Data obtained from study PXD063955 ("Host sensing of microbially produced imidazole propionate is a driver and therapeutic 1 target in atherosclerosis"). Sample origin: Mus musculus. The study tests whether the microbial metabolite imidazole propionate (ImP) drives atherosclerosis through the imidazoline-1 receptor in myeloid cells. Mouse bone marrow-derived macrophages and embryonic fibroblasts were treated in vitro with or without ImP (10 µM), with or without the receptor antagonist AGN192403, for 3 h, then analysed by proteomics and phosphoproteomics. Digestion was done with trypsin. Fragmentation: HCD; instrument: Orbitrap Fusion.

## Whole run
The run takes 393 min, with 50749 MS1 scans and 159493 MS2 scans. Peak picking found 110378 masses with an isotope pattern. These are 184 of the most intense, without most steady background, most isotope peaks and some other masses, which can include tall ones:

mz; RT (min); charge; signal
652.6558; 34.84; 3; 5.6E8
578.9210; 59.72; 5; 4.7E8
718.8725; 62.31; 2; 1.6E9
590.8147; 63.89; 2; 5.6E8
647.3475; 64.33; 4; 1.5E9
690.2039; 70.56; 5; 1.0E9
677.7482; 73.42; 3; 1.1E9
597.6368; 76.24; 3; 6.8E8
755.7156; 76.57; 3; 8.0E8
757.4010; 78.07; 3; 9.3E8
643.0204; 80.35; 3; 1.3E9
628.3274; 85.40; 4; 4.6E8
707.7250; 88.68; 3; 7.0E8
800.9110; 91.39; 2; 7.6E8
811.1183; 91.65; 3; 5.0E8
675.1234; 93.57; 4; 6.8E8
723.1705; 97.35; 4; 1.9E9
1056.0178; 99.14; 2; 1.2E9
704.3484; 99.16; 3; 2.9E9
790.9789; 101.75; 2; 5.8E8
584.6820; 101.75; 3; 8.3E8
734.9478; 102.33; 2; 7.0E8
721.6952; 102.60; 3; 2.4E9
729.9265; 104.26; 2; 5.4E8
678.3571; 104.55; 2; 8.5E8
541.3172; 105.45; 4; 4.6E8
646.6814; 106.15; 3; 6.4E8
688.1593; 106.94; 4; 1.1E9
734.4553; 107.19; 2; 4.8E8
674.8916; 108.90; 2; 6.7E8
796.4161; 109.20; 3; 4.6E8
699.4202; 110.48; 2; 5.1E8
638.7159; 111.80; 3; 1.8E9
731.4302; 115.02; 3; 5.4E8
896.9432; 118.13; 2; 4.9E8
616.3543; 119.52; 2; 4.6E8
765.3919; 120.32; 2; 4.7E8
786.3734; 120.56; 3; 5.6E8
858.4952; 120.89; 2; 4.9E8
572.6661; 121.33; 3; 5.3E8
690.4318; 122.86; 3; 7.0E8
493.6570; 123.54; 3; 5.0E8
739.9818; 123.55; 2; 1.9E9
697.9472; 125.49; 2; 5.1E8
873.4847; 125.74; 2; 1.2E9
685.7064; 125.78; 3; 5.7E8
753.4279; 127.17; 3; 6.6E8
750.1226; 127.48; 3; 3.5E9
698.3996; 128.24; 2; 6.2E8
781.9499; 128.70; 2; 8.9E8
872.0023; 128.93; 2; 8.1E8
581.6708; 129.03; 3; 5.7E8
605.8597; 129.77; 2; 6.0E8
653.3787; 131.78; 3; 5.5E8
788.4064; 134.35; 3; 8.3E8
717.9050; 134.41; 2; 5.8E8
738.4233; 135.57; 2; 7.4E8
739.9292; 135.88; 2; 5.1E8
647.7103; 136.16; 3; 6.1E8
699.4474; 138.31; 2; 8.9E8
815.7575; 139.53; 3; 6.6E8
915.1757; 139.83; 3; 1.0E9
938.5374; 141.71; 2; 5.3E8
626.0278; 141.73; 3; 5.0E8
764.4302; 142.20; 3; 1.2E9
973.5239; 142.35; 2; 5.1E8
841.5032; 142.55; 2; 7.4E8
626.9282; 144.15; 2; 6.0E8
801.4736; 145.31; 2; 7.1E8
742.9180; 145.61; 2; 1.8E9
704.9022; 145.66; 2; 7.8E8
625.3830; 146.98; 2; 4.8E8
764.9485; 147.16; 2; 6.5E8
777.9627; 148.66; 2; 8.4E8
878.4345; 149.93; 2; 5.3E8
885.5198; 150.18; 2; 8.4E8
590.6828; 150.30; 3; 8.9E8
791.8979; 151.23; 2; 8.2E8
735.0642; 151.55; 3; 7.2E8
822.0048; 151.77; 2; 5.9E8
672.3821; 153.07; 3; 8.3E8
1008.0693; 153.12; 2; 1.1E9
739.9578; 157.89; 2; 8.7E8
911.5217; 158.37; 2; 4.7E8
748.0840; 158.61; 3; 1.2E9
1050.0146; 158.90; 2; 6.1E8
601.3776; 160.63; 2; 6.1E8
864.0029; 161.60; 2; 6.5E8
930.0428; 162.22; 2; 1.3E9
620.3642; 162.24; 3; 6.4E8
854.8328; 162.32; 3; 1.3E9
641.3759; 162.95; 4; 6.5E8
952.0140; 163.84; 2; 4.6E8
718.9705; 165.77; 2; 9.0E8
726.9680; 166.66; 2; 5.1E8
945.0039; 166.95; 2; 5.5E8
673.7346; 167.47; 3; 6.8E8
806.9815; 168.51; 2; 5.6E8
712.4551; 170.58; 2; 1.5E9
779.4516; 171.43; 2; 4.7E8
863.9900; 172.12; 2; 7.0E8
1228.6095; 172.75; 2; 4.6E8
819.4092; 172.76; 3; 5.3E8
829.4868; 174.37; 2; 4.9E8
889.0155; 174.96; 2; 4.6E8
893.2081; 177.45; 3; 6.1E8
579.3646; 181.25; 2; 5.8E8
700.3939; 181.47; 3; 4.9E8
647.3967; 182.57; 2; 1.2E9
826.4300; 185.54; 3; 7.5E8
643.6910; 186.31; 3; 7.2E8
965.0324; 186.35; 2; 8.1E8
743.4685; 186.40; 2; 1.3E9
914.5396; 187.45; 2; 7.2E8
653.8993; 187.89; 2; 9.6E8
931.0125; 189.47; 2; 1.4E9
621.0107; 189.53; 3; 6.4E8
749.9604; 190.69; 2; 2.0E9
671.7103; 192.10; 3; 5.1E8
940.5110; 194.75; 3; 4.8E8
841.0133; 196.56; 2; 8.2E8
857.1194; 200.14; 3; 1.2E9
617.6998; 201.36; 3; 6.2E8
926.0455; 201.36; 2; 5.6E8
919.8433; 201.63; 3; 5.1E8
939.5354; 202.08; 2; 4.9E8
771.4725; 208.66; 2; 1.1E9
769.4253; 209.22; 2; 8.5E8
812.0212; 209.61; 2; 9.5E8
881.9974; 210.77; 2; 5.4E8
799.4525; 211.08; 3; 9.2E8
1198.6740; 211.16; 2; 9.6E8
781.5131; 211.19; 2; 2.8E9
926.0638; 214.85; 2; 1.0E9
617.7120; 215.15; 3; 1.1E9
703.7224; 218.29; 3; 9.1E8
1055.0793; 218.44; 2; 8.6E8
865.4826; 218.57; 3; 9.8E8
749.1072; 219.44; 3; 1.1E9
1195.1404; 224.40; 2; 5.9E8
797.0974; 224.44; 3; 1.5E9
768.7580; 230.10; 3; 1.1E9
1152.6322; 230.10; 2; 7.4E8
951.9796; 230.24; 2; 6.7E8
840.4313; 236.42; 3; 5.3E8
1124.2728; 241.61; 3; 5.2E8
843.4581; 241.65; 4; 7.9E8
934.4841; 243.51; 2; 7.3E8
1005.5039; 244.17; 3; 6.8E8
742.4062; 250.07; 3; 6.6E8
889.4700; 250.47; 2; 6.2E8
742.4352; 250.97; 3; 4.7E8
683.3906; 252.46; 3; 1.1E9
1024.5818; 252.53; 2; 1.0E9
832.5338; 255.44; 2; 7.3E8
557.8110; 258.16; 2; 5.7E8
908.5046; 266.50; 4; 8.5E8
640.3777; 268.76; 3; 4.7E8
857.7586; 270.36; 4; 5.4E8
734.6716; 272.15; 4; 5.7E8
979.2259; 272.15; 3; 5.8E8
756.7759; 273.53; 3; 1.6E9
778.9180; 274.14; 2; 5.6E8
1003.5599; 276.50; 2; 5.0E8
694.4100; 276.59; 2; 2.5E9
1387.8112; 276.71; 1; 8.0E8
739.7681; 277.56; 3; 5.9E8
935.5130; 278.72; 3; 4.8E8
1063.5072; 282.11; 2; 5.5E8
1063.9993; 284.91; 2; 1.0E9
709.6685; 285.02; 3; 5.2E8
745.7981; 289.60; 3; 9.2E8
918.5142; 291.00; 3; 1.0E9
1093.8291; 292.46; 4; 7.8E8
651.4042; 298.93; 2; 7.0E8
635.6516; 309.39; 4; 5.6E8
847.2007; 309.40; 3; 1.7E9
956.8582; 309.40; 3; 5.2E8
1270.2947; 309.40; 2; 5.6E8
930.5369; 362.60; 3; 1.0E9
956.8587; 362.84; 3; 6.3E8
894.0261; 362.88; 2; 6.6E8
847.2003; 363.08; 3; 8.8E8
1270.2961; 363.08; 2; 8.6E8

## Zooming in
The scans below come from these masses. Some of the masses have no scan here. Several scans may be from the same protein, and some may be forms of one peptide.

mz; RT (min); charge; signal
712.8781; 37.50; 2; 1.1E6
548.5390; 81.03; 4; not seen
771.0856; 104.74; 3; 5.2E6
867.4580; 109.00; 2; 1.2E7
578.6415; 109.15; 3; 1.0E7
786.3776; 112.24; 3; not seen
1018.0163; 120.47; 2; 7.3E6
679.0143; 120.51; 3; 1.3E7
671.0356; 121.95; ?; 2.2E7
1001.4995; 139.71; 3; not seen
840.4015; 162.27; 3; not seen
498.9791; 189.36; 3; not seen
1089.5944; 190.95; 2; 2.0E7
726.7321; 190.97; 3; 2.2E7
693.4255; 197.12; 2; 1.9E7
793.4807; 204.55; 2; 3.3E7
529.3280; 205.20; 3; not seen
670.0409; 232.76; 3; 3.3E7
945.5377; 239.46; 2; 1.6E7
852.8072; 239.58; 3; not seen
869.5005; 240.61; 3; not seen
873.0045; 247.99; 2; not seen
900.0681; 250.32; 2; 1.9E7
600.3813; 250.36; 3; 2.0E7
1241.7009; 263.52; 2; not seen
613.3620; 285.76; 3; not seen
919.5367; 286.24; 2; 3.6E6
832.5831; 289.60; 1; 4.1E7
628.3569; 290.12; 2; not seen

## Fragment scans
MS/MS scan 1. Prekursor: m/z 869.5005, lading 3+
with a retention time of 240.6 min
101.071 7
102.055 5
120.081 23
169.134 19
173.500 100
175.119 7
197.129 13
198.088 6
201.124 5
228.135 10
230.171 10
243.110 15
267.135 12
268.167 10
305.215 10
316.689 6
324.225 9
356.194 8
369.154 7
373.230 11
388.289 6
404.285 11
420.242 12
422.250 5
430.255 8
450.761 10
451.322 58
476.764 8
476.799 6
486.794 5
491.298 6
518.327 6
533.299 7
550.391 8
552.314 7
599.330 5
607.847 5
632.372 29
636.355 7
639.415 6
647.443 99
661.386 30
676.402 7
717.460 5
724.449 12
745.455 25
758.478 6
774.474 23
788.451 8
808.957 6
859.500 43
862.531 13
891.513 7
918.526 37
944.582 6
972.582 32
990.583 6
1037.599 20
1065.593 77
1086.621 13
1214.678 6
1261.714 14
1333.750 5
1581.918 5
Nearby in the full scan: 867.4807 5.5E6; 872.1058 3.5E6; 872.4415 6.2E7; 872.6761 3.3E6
Interpreted peaks: y1 (451.322), y2 (550.391), y3 (647.443), y3++ (324.225), y5 (862.531), b1 (420.242), b3 (661.386), b4 (774.474), b6 (918.526), b7 (1065.593), b9 (1261.714), y4-NH3 (758.478), y6-H2O (972.582), y6-H2O++ (486.794), a7 (1037.599), internal PV-CO (169.134), internal PV (197.129), internal LS (201.124), internal NL (228.135), internal AGN (243.110), internal PVA (268.167), internal NLQ (356.194), internal PVAGNL (552.314), immonium Q (101.071), immonium F (120.081), tag ion (305.215)
Call: (tmtpro)-DLQLSGFPVAGNLQSQPVK(tmtpro)
Chance of being right: 99%
Protein: Vasculin (Gpbp1, Q6NXH3)

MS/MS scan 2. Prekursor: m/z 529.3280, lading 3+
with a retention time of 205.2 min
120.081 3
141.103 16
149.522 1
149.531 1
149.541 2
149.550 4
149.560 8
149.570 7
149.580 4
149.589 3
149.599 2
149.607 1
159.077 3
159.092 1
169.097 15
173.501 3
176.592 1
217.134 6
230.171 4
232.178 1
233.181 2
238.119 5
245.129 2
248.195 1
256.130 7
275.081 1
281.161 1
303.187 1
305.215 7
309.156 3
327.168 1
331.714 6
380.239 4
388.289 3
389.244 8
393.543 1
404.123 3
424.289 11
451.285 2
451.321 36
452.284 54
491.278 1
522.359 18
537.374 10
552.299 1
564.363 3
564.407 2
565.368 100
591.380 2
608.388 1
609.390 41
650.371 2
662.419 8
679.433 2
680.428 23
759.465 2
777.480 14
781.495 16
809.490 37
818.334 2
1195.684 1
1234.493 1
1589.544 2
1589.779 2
Interpreted peaks: y1 (451.321), y2 (522.359), y3 (609.390), y4 (680.428), y5 (777.480), y5++ (389.244), b1 (452.284), b2 (565.368), b3 (662.419), b4 (809.490), y3-H2O (591.380), y4-H2O++ (331.714), y5-H2O (759.465), y5-H2O++ (380.239), a1 (424.289), a2 (537.374), a4 (781.495), internal PA-CO (141.103), internal AS (159.077), internal PA (169.097), internal PF-CO (217.134), internal PAS-H2O (238.119), internal PF (245.129), internal PAS (256.130), internal PASA (327.168), immonium F (120.081), tag ion (305.215)
Call: (tmtpro)-FIPFPASAK(tmtpro)
Chance of being right: 90%
Protein: Tapasin (Tapbp, Q9R233)

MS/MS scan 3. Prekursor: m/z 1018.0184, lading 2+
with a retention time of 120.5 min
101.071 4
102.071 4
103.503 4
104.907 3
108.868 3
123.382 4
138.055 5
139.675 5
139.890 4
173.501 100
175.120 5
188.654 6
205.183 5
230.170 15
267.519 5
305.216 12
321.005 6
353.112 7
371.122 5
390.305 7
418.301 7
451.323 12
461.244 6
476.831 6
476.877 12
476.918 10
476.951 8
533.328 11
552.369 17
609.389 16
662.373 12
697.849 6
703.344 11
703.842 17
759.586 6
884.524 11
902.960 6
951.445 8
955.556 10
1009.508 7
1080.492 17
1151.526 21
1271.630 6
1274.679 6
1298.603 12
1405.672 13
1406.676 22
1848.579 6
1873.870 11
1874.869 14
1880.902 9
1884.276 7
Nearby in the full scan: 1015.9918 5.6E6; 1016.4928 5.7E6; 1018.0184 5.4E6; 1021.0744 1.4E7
Interpreted peaks: y1 (451.323), y2 (552.369), y3 (609.389), y5 (884.524), y6 (955.556), b1 (418.301), b2 (533.328), b3 (662.373), b5 (951.445), b6 (1080.492), b7 (1151.526), b8 (1298.603), a1 (390.305), prec-NH3++ (1009.508), immonium Q (101.071), tag ion (305.216)
Call: (tmtpro)-LDEC(cam)EEAFQGTK(tmtpro)
Chance of being right: 99%
Protein: Proteasome activator complex subunit 3 (Psme3, P61290)

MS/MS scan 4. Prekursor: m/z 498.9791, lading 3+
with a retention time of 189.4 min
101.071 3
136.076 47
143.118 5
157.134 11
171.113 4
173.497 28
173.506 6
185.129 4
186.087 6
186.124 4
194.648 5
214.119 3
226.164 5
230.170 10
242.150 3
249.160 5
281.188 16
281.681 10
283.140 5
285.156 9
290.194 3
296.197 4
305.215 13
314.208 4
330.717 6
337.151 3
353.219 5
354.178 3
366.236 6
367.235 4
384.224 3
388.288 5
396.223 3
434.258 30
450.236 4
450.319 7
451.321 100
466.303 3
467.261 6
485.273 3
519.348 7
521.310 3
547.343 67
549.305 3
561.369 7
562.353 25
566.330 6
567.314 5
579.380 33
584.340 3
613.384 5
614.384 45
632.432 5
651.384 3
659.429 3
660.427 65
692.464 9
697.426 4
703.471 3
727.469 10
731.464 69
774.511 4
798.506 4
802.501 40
Interpreted peaks: y1 (451.321), y1++ (226.164), y2 (614.384), y3 (727.469), y4 (798.506), b2 (171.113), b3 (285.156), b4 (384.224), b6 (584.340), b7 (697.426), b6-H2O (566.330), b6-NH3 (567.314), a2 (143.118), internal SLL-H2O (296.197), internal SLL (314.208), immonium Y (136.076), tag ion (305.215)
Call: VANVSLLALYK(tmtpro)
Chance of being right: 99%
Protein: Small ribosomal subunit protein uS12 (Rps23, P62267)

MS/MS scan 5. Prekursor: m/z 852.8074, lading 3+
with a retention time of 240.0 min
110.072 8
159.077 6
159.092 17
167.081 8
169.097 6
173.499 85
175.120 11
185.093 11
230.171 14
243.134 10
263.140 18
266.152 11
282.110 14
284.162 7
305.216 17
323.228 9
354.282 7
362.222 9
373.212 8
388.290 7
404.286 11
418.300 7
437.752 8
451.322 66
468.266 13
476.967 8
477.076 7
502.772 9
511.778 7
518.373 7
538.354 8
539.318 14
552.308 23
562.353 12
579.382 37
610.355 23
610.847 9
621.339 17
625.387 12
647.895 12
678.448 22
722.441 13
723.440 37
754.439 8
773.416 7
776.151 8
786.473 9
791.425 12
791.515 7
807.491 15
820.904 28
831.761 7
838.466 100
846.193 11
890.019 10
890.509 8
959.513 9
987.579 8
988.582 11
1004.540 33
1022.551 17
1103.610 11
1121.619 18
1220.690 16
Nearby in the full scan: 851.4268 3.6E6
Interpreted peaks: y1 (451.322), y2 (579.382), y3 (678.448), y4 (807.491), b2 (539.318), b3 (610.355), b4 (723.440), b5 (838.466), b7 (1022.551), b8 (1121.619), b9 (1220.690), y2-NH3 (562.353), b7-H2O (1004.540), b8-H2O (1103.610), internal SA (159.077), internal PS-H2O (167.081), internal PS (185.093), internal EL (243.134), internal PSV-H2O (266.152), internal PSV (284.162), internal SVVS (373.212), tag ion (305.216)
Call: (tmtpro)-YAAIDPSVVSAEELEVQK(tmtpro)
Chance of being right: 99%
Protein: Maspardin (Spg21, Q9CQC8)

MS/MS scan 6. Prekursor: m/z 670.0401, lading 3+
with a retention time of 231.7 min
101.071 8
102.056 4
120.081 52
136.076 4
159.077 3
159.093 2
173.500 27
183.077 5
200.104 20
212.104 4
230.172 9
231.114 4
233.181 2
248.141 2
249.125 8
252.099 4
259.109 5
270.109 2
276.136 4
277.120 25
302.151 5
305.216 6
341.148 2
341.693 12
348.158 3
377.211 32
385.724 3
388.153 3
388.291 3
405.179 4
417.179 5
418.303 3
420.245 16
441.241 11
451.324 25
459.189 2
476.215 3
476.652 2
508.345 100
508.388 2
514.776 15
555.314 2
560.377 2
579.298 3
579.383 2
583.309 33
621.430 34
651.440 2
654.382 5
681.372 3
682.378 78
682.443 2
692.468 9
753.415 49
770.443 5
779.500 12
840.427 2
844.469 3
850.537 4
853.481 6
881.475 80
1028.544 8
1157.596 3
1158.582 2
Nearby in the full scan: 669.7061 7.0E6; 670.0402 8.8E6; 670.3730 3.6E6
Interpreted peaks: y1 (451.324), y2 (508.345), y3 (621.430), y4 (692.468), y5 (779.500), y6 (850.537), b1 (420.245), b2 (583.309), b3 (682.378), b4 (753.415), b5 (881.475), b6 (1028.544), b7 (1157.596), a2 (555.314), a3 (654.382), a5 (853.481), internal AS (159.077), internal AQ (200.104), internal QF-CO (248.141), internal FE-CO (249.125), internal FE-H2O (259.109), internal QF (276.136), internal FE (277.120), internal FEA (348.158), internal QFE (405.179), internal AQFE (476.215), immonium Q (101.071), immonium E (102.056), immonium F (120.081), immonium Y (136.076), tag ion (305.216)
Call: (tmtpro)-DYVAQFEASALGK(tmtpro) via the M+1 peak
Chance of being right: 90%
Protein: Apolipoprotein A-I (APOA1, P15497, Bos taurus), a common contaminant

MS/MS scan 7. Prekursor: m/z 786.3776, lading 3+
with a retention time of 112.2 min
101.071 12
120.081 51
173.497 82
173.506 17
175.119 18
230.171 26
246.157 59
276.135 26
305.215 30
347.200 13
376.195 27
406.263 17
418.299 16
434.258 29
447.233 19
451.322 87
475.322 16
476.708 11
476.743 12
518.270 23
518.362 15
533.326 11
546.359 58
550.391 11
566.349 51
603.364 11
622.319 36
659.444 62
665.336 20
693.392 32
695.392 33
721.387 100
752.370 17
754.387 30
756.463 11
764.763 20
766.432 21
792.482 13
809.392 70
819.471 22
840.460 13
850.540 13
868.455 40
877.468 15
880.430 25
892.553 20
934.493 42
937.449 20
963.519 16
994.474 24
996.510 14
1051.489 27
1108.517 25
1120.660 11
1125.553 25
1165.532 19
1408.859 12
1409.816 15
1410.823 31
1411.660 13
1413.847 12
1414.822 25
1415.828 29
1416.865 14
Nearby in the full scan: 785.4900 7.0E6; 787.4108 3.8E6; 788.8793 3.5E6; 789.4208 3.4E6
Interpreted peaks: y1 (175.119), y4 (376.195), y5 (447.233), y6 (518.270), y7 (665.336), y8 (752.370), y9 (809.392), y10 (880.430), y11 (937.449), y12 (994.474), y13 (1051.489), y14 (1108.517), y15 (1165.532), b1 (418.299), b2 (475.322), b3 (546.359), b4 (659.444), b5 (819.471), b6 (934.493), a3 (518.362), immonium F (120.081), tag ion (305.215)
Call: (tmtpro)-LGAIC(cam)DSGGGGGGGGAGSFAAGSGR
Chance of being right: 99%
Protein: Polycomb protein EED (Eed, A0A5F8MPX8)

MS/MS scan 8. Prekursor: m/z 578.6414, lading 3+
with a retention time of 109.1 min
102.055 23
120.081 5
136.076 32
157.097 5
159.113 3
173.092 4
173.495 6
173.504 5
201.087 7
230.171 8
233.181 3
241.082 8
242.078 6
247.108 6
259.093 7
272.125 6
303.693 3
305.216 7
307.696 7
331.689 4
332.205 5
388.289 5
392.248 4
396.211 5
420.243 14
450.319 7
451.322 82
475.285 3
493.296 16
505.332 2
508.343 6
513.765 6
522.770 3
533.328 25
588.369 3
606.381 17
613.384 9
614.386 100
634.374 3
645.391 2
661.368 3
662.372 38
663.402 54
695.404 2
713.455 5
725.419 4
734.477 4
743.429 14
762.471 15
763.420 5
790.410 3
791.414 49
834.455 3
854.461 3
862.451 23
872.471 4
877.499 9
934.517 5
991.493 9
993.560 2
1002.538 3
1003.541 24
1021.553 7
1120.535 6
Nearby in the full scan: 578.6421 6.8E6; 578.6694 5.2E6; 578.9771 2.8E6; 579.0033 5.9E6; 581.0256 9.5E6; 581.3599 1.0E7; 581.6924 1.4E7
Interpreted peaks: y1 (451.322), y2 (614.386), y2++ (307.696), y3 (743.429), y4 (872.471), b1 (420.243), b2 (533.328), b3 (662.372), b4 (791.414), b5 (862.451), b6 (991.493), b7 (1120.535), y3-H2O (725.419), y4-H2O (854.461), a1 (392.248), a2 (505.332), a3 (634.374), a4 (763.420), a5 (834.455), internal EA-CO (173.092), internal EA (201.087), internal EE-H2O (241.082), internal EE (259.093), immonium E (102.055), immonium Y (136.076), tag ion (305.216)
Call: (tmtpro)-DLEEAEEYK(tmtpro)
Chance of being right: 99%
Protein: Tubulin-specific chaperone A (Tbca, P48428)
Another precursor seems to contribute: (tmtpro)-STIGVDGSVYK(tmtpro), 3+, precursor 578.67. Ions: b2 (493.296), b3 (606.381), b4 (663.402), y3 (713.455), b5 (762.471), b6 (877.499), b7 (934.517), b8 (1021.553)

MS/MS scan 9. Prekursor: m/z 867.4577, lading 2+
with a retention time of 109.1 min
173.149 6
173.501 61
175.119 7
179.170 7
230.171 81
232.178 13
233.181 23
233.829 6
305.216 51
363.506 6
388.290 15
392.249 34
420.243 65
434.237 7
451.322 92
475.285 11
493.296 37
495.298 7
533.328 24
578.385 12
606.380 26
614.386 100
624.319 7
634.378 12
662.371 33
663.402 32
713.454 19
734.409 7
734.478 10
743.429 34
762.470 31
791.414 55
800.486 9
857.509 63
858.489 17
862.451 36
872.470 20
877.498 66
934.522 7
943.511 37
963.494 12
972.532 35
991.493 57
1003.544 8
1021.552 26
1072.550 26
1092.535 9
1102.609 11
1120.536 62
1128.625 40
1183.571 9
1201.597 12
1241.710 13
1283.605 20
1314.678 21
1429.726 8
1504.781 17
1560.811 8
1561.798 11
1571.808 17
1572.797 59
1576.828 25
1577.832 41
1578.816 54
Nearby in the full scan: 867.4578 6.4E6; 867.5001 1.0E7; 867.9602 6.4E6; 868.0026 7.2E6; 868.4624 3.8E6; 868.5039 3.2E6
The same neutral mass as scan 8, at another charge and at about the same time. Recurring here: that scan's b4, b5, b6, b7, y1, y2, y3 and y4.
Interpreted peaks: y1 (451.322), y2 (614.386), y3 (743.429), y4 (872.470), y5 (943.511), y6 (1072.550), y7 (1201.597), y8 (1314.678), b1 (420.243), b2 (533.328), b3 (662.371), b4 (791.414), b5 (862.451), b6 (991.493), b7 (1120.536), b8 (1283.605), a1 (392.249), a3 (634.378), a6 (963.494), a7 (1092.535), tag ion (305.216)
Call: (tmtpro)-DLEEAEEYK(tmtpro)
Chance of being right: 99%
Protein: Tubulin-specific chaperone A (Tbca, P48428)
Another precursor seems to contribute: (tmtpro)-STIGVDGSVYK(tmtpro), 2+, precursor 867.50. Ions: b2 (493.296), b3 (606.380), b4 (663.402), y3 (713.454), b5 (762.470), y4 (800.486), y5 (857.509), b6 (877.498), b7 (934.522), y6 (972.532), b8 (1021.552), y8 (1128.625), y9 (1241.710)

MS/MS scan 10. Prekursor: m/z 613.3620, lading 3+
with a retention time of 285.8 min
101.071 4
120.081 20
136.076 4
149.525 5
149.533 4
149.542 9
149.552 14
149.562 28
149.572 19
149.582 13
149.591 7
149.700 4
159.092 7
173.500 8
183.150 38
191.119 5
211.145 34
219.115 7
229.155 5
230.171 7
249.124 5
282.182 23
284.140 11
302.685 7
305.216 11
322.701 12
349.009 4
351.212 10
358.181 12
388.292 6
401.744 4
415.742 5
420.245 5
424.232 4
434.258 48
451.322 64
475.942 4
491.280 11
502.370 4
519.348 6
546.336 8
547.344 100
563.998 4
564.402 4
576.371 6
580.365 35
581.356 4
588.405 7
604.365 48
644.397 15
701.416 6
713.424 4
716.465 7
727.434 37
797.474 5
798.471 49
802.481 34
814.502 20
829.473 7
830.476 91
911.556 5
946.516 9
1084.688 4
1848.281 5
Interpreted peaks: y1 (451.322), y2 (580.365), y3 (727.434), y4 (798.471), y5 (911.556), b1 (434.258), b2 (547.344), b3 (644.397), b4 (830.476), a2 (519.348), a4 (802.481), internal LP-CO (183.150), internal AF-CO (191.119), internal LP (211.145), internal AF (219.115), internal PLA (282.182), internal PW (284.140), immonium F (120.081), immonium W (159.092), tag ion (305.216)
Call: (tmtpro)-ELPWPLAFEK(tmtpro)
Chance of being right: 99%
Protein: Dipeptidyl peptidase 3 (Dpp3, Q99KK7)

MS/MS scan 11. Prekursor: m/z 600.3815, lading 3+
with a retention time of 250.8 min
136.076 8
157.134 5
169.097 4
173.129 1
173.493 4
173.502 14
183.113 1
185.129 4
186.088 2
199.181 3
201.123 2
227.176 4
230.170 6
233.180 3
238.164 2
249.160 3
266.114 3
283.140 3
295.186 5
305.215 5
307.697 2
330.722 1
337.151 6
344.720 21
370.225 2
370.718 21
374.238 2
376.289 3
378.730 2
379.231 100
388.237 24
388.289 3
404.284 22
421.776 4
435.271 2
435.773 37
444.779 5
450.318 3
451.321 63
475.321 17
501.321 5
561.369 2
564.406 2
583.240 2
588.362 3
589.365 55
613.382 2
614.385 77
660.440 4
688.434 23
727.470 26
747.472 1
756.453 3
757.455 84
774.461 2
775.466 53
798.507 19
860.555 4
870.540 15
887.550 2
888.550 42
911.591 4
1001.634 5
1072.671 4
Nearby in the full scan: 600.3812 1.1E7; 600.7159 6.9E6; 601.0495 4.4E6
Relative to scan 4, this peptide measures about 304.21 Da heavier. The peaks in common include scan 4's y1, y2, y3 and y4. Shifted by that mass: that scan's b2 to 475.321, b3 to 589.365, b4 to 688.434, b6 to 888.550, b7 to 1001.634.
Interpreted peaks: y1 (451.321), y2 (614.385), y2++ (307.697), y3 (727.470), y4 (798.507), y5 (911.591), b1 (404.284), b2 (475.321), b3 (589.365), b4 (688.434), b5 (775.466), b6 (888.550), b7 (1001.634), b8 (1072.671), b5-H2O (757.455), b6-H2O (870.540), a1 (376.289), a3 (561.369), a4 (660.440), a5 (747.472), a6 (860.555), internal LA-CO (157.134), internal SL-CO (173.129), internal SL-H2O (183.113), internal LA (185.129), internal AN (186.088), internal LL-CO (199.181), internal SL (201.123), internal LL (227.176), immonium Y (136.076), tag ion (305.215)
Call: (tmtpro)-VANVSLLALYK(tmtpro)
Chance of being right: 99%
Protein: Small ribosomal subunit protein uS12 (Rps23, P62267)

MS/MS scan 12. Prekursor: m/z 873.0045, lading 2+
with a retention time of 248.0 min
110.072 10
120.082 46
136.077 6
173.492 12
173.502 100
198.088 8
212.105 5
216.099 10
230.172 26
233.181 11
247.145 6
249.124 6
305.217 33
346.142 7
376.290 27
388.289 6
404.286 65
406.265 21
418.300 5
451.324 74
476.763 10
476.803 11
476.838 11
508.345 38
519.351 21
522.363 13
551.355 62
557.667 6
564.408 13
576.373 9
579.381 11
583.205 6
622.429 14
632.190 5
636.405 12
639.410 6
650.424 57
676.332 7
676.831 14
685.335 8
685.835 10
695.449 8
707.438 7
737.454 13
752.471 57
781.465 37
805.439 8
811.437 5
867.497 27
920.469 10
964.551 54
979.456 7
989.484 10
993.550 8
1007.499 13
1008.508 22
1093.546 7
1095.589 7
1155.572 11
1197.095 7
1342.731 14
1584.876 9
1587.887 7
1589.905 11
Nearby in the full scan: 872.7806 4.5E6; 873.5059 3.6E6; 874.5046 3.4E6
Interpreted peaks: y1 (451.324), y2 (564.408), y3 (695.449), y4 (752.471), y5 (867.497), y6 (964.551), y7 (1095.589), b1 (404.286), b2 (551.355), b3 (650.424), b4 (781.465), b6 (993.550), a1 (376.290), a3 (622.429), internal FV (247.145), immonium F (120.082), tag ion (305.217)
Call: (tmtpro)-VFVMPN(deam)GMLK(tmtpro)
Chance of being right: 99%
Protein: Proteasome activator complex subunit 3 (Psme3, P61290)

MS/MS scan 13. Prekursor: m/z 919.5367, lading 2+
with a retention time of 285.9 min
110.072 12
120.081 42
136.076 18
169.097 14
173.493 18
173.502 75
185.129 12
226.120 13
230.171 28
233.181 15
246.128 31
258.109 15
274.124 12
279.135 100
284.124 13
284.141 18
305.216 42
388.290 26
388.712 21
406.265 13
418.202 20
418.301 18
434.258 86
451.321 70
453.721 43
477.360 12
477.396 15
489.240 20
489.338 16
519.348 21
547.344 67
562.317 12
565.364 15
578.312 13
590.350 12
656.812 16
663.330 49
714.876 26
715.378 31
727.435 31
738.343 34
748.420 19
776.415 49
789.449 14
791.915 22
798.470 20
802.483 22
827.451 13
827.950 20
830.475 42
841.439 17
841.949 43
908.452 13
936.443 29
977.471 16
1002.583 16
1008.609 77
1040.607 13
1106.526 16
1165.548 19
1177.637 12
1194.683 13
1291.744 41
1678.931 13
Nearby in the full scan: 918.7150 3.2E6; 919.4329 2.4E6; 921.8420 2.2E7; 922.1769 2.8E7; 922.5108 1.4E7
The same neutral mass as scan 10, in a different charge state and at about the same time. The peaks in common include scan 10's b1, b2, b4, y1, y3 and y4.
Interpreted peaks: y1 (451.321), y3 (727.435), y4 (798.470), y6 (1008.609), y7 (1194.683), y8 (1291.744), b1 (434.258), b2 (547.344), b4 (830.475), b6 (1040.607), a1 (406.265), a2 (519.348), a4 (802.483), immonium F (120.081), tag ion (305.216)
Call: (tmtpro)-ELPWPLAFEK(tmtpro)
Chance of being right: 99%
Protein: Dipeptidyl peptidase 3 (Dpp3, Q99KK7)

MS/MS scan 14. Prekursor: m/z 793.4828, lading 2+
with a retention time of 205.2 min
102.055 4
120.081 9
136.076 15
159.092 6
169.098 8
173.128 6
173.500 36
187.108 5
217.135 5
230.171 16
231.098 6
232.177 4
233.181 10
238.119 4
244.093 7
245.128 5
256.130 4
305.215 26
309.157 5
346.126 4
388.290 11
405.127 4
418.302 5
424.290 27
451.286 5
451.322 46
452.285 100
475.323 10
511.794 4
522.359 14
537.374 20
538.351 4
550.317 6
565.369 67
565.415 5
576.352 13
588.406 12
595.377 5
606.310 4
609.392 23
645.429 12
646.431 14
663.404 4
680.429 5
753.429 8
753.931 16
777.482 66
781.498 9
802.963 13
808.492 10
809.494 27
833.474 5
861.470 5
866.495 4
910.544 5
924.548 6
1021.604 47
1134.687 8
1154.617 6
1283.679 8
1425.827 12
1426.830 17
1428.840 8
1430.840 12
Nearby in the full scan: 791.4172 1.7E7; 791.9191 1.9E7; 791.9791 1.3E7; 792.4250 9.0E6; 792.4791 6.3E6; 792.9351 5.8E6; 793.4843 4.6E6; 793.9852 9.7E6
The same neutral mass as scan 2, at another charge and at about the same time. Recurring here: that scan's b1, b2, b4, y1, y2, y3, y4 and y5.
Interpreted peaks: y1 (451.322), y2 (522.359), y3 (609.392), y4 (680.429), y5 (777.482), y6 (924.548), y7 (1021.604), y8 (1134.687), b1 (452.285), b2 (565.369), b4 (809.494), y4-NH3 (663.404), a1 (424.290), a2 (537.374), a4 (781.498), internal PA (169.098), internal PF-CO (217.135), internal PAS-H2O (238.119), internal PF (245.128), internal PAS (256.130), immonium F (120.081), tag ion (305.215)
Call: (tmtpro)-FIPFPASAK(tmtpro)
Chance of being right: 99%
Protein: Tapasin (Tapbp, Q9R233)

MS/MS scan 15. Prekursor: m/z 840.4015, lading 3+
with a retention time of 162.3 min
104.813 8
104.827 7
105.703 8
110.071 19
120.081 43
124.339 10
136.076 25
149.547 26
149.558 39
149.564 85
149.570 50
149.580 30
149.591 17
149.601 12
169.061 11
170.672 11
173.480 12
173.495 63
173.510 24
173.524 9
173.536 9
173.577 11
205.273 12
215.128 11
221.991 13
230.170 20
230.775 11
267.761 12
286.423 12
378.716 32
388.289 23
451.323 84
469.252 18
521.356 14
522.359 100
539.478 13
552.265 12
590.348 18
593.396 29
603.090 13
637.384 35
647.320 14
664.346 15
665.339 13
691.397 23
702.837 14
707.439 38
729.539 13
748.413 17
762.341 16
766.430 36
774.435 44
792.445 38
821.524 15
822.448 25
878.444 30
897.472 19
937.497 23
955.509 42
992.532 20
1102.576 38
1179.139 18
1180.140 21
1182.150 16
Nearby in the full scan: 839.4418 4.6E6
Interpreted peaks: y1 (451.323), y2 (522.359), y3 (637.384), y4 (766.430), y5 (897.472), b3 (590.348), b4 (691.397), b5 (792.445), b6 (955.509), b7 (1102.576), y4-H2O (748.413), b5-H2O (774.435), b6-H2O (937.497), immonium F (120.081), immonium Y (136.076)
Call: (tmtpro)-EGVTTYFSGDC(cam)TMEDAK(tmtpro)
Chance of being right: 99%
Protein: Dipeptidyl peptidase 3 (Dpp3, Q99KK7)

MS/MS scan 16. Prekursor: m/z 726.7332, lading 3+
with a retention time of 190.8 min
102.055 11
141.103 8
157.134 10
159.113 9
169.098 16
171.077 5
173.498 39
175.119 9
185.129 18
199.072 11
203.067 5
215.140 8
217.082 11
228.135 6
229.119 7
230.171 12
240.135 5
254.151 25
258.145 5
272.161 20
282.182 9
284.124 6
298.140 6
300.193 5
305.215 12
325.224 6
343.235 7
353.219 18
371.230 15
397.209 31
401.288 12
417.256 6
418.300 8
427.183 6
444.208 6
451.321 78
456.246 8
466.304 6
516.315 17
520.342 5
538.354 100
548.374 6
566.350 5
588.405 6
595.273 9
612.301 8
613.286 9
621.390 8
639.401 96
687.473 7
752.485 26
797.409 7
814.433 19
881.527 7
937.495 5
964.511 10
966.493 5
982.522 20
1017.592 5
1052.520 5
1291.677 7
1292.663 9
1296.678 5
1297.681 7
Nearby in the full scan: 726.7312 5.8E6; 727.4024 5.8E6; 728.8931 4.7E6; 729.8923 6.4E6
Interpreted peaks: y1 (451.321), y2 (538.354), y3 (639.401), y4 (752.485), y5 (881.527), b2 (185.129), b3 (272.161), b4 (371.230), b8 (814.433), b10 (982.522), y2-H2O (520.342), y3-H2O (621.390), b3-H2O (254.151), b4-H2O (353.219), b5-H2O (466.304), b8-NH3 (797.409), b10-H2O (964.511), a2 (157.134), a4 (343.235), internal PA-CO (141.103), internal PA (169.098), internal TD-H2O (199.072), internal DS (203.067), internal LT (215.140), internal TD (217.082), internal LN (228.135), internal LD (229.119), internal ASV-H2O (240.135), internal ASV (258.145), internal PAL (282.182), internal DPA (284.124), internal SVL (300.193), internal DPAL (397.209), internal LNTD (444.208), internal PALDSE (613.286), immonium E (102.055), tag ion (305.215)
Call: LASVLNTDPALDSELTSK(tmtpro)
Chance of being right: 99%
Protein: Dipeptidyl peptidase 3 (Dpp3, Q99KK7)

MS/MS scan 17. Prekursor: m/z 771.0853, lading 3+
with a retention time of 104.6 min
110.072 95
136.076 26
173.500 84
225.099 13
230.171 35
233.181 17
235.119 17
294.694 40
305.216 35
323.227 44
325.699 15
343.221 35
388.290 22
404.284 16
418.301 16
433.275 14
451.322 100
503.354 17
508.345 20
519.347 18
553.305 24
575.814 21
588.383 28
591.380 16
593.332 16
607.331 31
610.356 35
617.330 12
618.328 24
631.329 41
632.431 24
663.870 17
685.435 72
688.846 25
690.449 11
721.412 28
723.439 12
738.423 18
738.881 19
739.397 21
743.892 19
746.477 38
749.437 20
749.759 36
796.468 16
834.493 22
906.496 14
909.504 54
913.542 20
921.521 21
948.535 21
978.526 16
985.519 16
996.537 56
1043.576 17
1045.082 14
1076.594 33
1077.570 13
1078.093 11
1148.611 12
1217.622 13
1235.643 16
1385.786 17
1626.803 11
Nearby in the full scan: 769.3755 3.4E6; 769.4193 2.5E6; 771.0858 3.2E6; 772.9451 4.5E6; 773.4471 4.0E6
Interpreted peaks: y1 (451.322), y2 (588.383), y2++ (294.694), y3 (685.435), y3++ (343.221), y5 (913.542), b1 (418.301), b2 (519.347), b3 (632.431), b4 (746.477), b5 (906.496), b7 (1148.611), b8 (1235.643), b11 (1626.803), y4-H2O (796.468), b8-H2O (1217.622), immonium H (110.072), immonium Y (136.076), tag ion (305.216)
Call: (tmtpro)-LTLNC(cam)QNSYVEPHK(tmtpro)
Chance of being right: 99%
Protein: Maspardin (Spg21, Q9CQC8)

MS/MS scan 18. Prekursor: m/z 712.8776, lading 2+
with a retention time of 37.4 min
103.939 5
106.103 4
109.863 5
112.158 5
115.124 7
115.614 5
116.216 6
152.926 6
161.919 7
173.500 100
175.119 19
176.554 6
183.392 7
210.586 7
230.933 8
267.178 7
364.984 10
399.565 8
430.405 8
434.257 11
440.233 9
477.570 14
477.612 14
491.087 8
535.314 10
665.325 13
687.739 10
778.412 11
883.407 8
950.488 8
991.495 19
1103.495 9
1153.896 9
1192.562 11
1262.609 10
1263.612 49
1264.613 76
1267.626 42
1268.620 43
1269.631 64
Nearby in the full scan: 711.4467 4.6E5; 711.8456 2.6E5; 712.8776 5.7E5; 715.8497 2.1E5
Interpreted peaks: y1 (175.119), y9 (991.495), b1 (434.257), b3 (665.325), b4 (778.412), b6 (950.488)
Call: (tmtpro)-EAC(cam)LTATAQR
Chance of being right: 90%
Protein: DDB1- and CUL4-associated factor 5 (Dcaf5, Q80T85)

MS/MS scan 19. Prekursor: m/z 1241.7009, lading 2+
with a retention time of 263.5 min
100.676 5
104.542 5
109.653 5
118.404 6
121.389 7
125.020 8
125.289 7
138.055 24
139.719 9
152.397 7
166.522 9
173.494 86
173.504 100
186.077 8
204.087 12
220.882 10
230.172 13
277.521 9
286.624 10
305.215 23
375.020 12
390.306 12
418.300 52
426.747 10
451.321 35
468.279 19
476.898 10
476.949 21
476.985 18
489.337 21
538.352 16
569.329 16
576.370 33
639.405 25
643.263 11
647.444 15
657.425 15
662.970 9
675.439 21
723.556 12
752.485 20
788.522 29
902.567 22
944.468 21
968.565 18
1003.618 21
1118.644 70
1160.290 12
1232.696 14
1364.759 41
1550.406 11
Against scan 16, the neutral mass is about 304.21 Da heavier. Recurring here: that scan's y1, y2, y3 and y4. Shifted by that mass: that scan's b2 to 489.337, b3 to 576.370, b4 to 675.439, b8 to 1118.644.
Interpreted peaks: y1 (451.321), y2 (538.352), y3 (639.405), y4 (752.485), y6 (968.565), y10 (1364.759), b1 (418.300), b2 (489.337), b3 (576.370), b4 (675.439), b5 (788.522), b6 (902.567), b7 (1003.618), b8 (1118.644), b4-H2O (657.425), a1 (390.306), a4 (647.444), prec-H2O++ (1232.696), tag ion (305.215)
Call: (tmtpro)-LASVLNTDPALDSELTSK(tmtpro)
Chance of being right: 99%
Protein: Dipeptidyl peptidase 3 (Dpp3, Q99KK7)

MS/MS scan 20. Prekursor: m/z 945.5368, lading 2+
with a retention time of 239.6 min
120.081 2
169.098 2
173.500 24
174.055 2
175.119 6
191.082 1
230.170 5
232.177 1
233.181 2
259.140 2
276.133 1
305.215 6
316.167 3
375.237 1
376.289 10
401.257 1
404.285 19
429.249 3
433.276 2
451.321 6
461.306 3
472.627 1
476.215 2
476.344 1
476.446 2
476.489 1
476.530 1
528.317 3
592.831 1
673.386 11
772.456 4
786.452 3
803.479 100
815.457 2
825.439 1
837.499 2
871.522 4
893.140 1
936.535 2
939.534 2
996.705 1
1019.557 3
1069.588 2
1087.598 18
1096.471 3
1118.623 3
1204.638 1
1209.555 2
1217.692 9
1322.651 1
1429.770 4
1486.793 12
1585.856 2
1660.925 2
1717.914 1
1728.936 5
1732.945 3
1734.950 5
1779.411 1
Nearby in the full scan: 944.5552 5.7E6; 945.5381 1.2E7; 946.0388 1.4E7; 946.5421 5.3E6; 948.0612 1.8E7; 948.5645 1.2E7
Interpreted peaks: y1 (175.119), y3 (375.237), y7 (803.479), y9 (1019.557), y10 (1118.623), y11 (1217.692), y13 (1429.770), y14 (1486.793), b1 (404.285), b2 (461.306), b4 (673.386), b5 (772.456), b6 (871.522), b8 (1087.598), y2-NH3 (259.140), y7-NH3 (786.452), b8-H2O (1069.588), a1 (376.289), prec-H2O++ (936.535), internal PA (169.098), internal PAF (316.167), internal PAFL (429.249), internal PAFLV (528.317), immonium F (120.081), tag ion (305.215)
Call: (tmtpro)-VGPDVVTDPAFLVTR
Chance of being right: 99%
Protein: U3 small nucleolar ribonucleoprotein protein IMP3 (Imp3, Q921Y2)

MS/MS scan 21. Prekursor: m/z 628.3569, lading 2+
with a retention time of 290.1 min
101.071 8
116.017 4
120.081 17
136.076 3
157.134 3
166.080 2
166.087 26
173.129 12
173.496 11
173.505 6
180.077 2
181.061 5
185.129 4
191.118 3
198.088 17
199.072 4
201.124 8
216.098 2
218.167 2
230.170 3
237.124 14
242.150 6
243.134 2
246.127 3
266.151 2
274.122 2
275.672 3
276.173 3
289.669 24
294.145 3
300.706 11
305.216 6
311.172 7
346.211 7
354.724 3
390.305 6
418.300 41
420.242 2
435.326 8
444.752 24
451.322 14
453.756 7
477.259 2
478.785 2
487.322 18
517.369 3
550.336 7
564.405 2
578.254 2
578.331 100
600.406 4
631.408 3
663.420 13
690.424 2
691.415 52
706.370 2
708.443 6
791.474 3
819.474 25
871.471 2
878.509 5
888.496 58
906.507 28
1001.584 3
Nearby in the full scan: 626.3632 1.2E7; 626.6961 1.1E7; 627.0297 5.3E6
Interpreted peaks: y1 (166.087), y2 (237.124), b1 (418.300), b2 (578.331), b3 (691.415), b4 (819.474), b5 (906.507), b5-H2O (888.496), b6-H2O (1001.584), a1 (390.305), a2 (550.336), a3 (663.420), a4 (791.474), a5 (878.509), internal IA-CO (157.134), internal SI-CO (173.129), internal IA (185.129), internal QS-H2O (198.088), internal SI (201.124), internal QS (216.098), internal LQ (242.150), internal C(cam)L-CO (246.127), internal C(cam)L (274.122), immonium Q (101.071), immonium F (120.081), tag ion (305.216)
Call: (tmtpro)-LC(cam)LQSIAF
Chance of being right: 99%
Protein: Transmembrane protein 33 (Tmem33, Q9CR67)

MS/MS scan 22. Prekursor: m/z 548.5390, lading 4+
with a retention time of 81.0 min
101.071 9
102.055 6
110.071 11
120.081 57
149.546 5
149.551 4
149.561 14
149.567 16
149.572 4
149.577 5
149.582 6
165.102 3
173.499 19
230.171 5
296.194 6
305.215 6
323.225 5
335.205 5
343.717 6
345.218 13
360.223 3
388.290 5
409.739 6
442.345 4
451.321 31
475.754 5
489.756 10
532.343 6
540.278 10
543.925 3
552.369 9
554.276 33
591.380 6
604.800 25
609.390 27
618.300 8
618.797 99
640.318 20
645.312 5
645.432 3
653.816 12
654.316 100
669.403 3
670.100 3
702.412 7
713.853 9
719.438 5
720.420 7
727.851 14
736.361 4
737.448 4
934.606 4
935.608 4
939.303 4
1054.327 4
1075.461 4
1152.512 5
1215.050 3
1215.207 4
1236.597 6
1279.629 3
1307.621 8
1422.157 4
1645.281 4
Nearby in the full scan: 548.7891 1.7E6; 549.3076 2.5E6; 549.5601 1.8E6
Relative to scan 3, this peptide measures about 156.10 Da heavier. Shared peaks include scan 3's y1, y2 and y3. Shifted by that mass: that scan's b6 to 1236.597 (b7 here), b7 to 1307.621 (b8 here).
Interpreted peaks: y1 (451.321), y2 (552.369), y3 (609.390), y4 (737.448), b3++ (345.218), b4++ (409.739), b5++ (489.756), b6++ (554.276), b7 (1236.597), b7++ (618.797), b8 (1307.621), b8++ (654.316), b9++ (727.851), y3-H2O (591.380), y3-H2O++ (296.194), y4-H2O (719.438), y4-NH3 (720.420), y4-H2O++ (360.223), b8-H2O++ (645.312), a8 (1279.629), immonium Q (101.071), immonium E (102.055), immonium F (120.081), tag ion (305.215)
Call: (tmtpro)-RLDEC(cam)EEAFQGTK(tmtpro)
Chance of being right: 99%
Protein: Proteasome activator complex subunit 3 (Psme3, P61290)

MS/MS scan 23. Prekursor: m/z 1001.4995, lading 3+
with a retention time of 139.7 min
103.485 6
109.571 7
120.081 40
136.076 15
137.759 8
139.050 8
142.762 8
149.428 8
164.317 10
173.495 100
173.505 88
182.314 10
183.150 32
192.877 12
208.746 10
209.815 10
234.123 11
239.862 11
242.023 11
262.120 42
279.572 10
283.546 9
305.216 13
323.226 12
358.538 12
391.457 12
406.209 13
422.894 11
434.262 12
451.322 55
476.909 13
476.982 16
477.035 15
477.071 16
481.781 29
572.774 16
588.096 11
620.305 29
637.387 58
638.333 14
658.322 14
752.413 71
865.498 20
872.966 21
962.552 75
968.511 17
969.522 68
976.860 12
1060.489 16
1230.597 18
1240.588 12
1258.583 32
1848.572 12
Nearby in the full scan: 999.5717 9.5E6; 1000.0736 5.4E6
Interpreted peaks: y1 (451.322), y3 (637.387), y4 (752.413), y5 (865.498), y6 (962.552), y6++ (481.781), y13++ (872.966), b2 (262.120), b9 (1060.489), b11 (1258.583), a2 (234.123), a11 (1230.597), internal PPPN (406.209), internal PPPNVD (620.305), immonium F (120.081), immonium Y (136.076), tag ion (305.216)
Call: FNIDGNNERPTPPPNVDYPLDGEK(tmtpro)
Chance of being right: 90%
Protein: Actin-related protein 10 (Actr10, Q9QZB7)

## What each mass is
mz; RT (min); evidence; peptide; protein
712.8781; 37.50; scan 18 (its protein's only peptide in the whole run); (tmtpro)-EAC(cam)LTATAQR; Dcaf5 (rests on one peptide)
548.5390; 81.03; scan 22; (tmtpro)-RLDEC(cam)EEAFQGTK(tmtpro); Psme3
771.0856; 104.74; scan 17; (tmtpro)-LTLNC(cam)QNSYVEPHK(tmtpro); Spg21
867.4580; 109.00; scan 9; (tmtpro)-DLEEAEEYK(tmtpro); Tbca
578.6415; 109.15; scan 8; (tmtpro)-DLEEAEEYK(tmtpro); Tbca
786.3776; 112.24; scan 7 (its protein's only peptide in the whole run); (tmtpro)-LGAIC(cam)DSGGGGGGGGAGSFAAGSGR; Eed (rests on one peptide)
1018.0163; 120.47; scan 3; (tmtpro)-LDEC(cam)EEAFQGTK(tmtpro); Psme3
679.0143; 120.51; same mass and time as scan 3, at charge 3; (tmtpro)-LDEC(cam)EEAFQGTK(tmtpro); Psme3
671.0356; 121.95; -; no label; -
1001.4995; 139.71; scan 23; FNIDGNNERPTPPPNVDYPLDGEK(tmtpro); Actr10
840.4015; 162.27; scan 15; (tmtpro)-EGVTTYFSGDC(cam)TMEDAK(tmtpro); Dpp3
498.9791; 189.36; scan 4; VANVSLLALYK(tmtpro); Rps23
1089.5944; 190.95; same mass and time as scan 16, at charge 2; LASVLNTDPALDSELTSK(tmtpro); Dpp3
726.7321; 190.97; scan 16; LASVLNTDPALDSELTSK(tmtpro); Dpp3
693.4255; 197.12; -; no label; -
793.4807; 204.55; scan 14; (tmtpro)-FIPFPASAK(tmtpro); Tapbp
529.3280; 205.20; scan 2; (tmtpro)-FIPFPASAK(tmtpro); Tapbp
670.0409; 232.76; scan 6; (tmtpro)-DYVAQFEASALGK(tmtpro) via the M+1 peak; APOA1 of Bos taurus, a contaminant
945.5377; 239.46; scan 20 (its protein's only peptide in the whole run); (tmtpro)-VGPDVVTDPAFLVTR; Imp3 (rests on one peptide)
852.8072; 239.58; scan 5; (tmtpro)-YAAIDPSVVSAEELEVQK(tmtpro); Spg21
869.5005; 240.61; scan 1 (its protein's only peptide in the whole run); (tmtpro)-DLQLSGFPVAGNLQSQPVK(tmtpro); Gpbp1 (rests on one peptide)
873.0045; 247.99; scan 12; (tmtpro)-VFVMPN(deam)GMLK(tmtpro); Psme3
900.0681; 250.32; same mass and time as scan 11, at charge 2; (tmtpro)-VANVSLLALYK(tmtpro); Rps23
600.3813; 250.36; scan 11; (tmtpro)-VANVSLLALYK(tmtpro); Rps23
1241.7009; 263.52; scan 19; (tmtpro)-LASVLNTDPALDSELTSK(tmtpro); Dpp3
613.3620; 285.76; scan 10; (tmtpro)-ELPWPLAFEK(tmtpro); Dpp3
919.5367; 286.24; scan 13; (tmtpro)-ELPWPLAFEK(tmtpro); Dpp3
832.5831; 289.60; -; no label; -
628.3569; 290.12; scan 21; (tmtpro)-LC(cam)LQSIAF; Tmem33

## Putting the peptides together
- Scans 3, 12 and 22: 3 peptides of Proteasome activator complex subunit 3 (Psme3, P61290). These scans cover residues 88-110 of its 254 residues.
- Scans 5 and 17: 2 peptides of Maspardin (Spg21, Q9CQC8). These scans cover residues 200-213 and 281-298 of its 308 residues.
- Scans 10, 13, 15, 16 and 19: 3 peptides of Dipeptidyl peptidase 3 (Dpp3, Q99KK7). These scans cover residues 166-182, 216-233 and 356-365 of its 738 residues.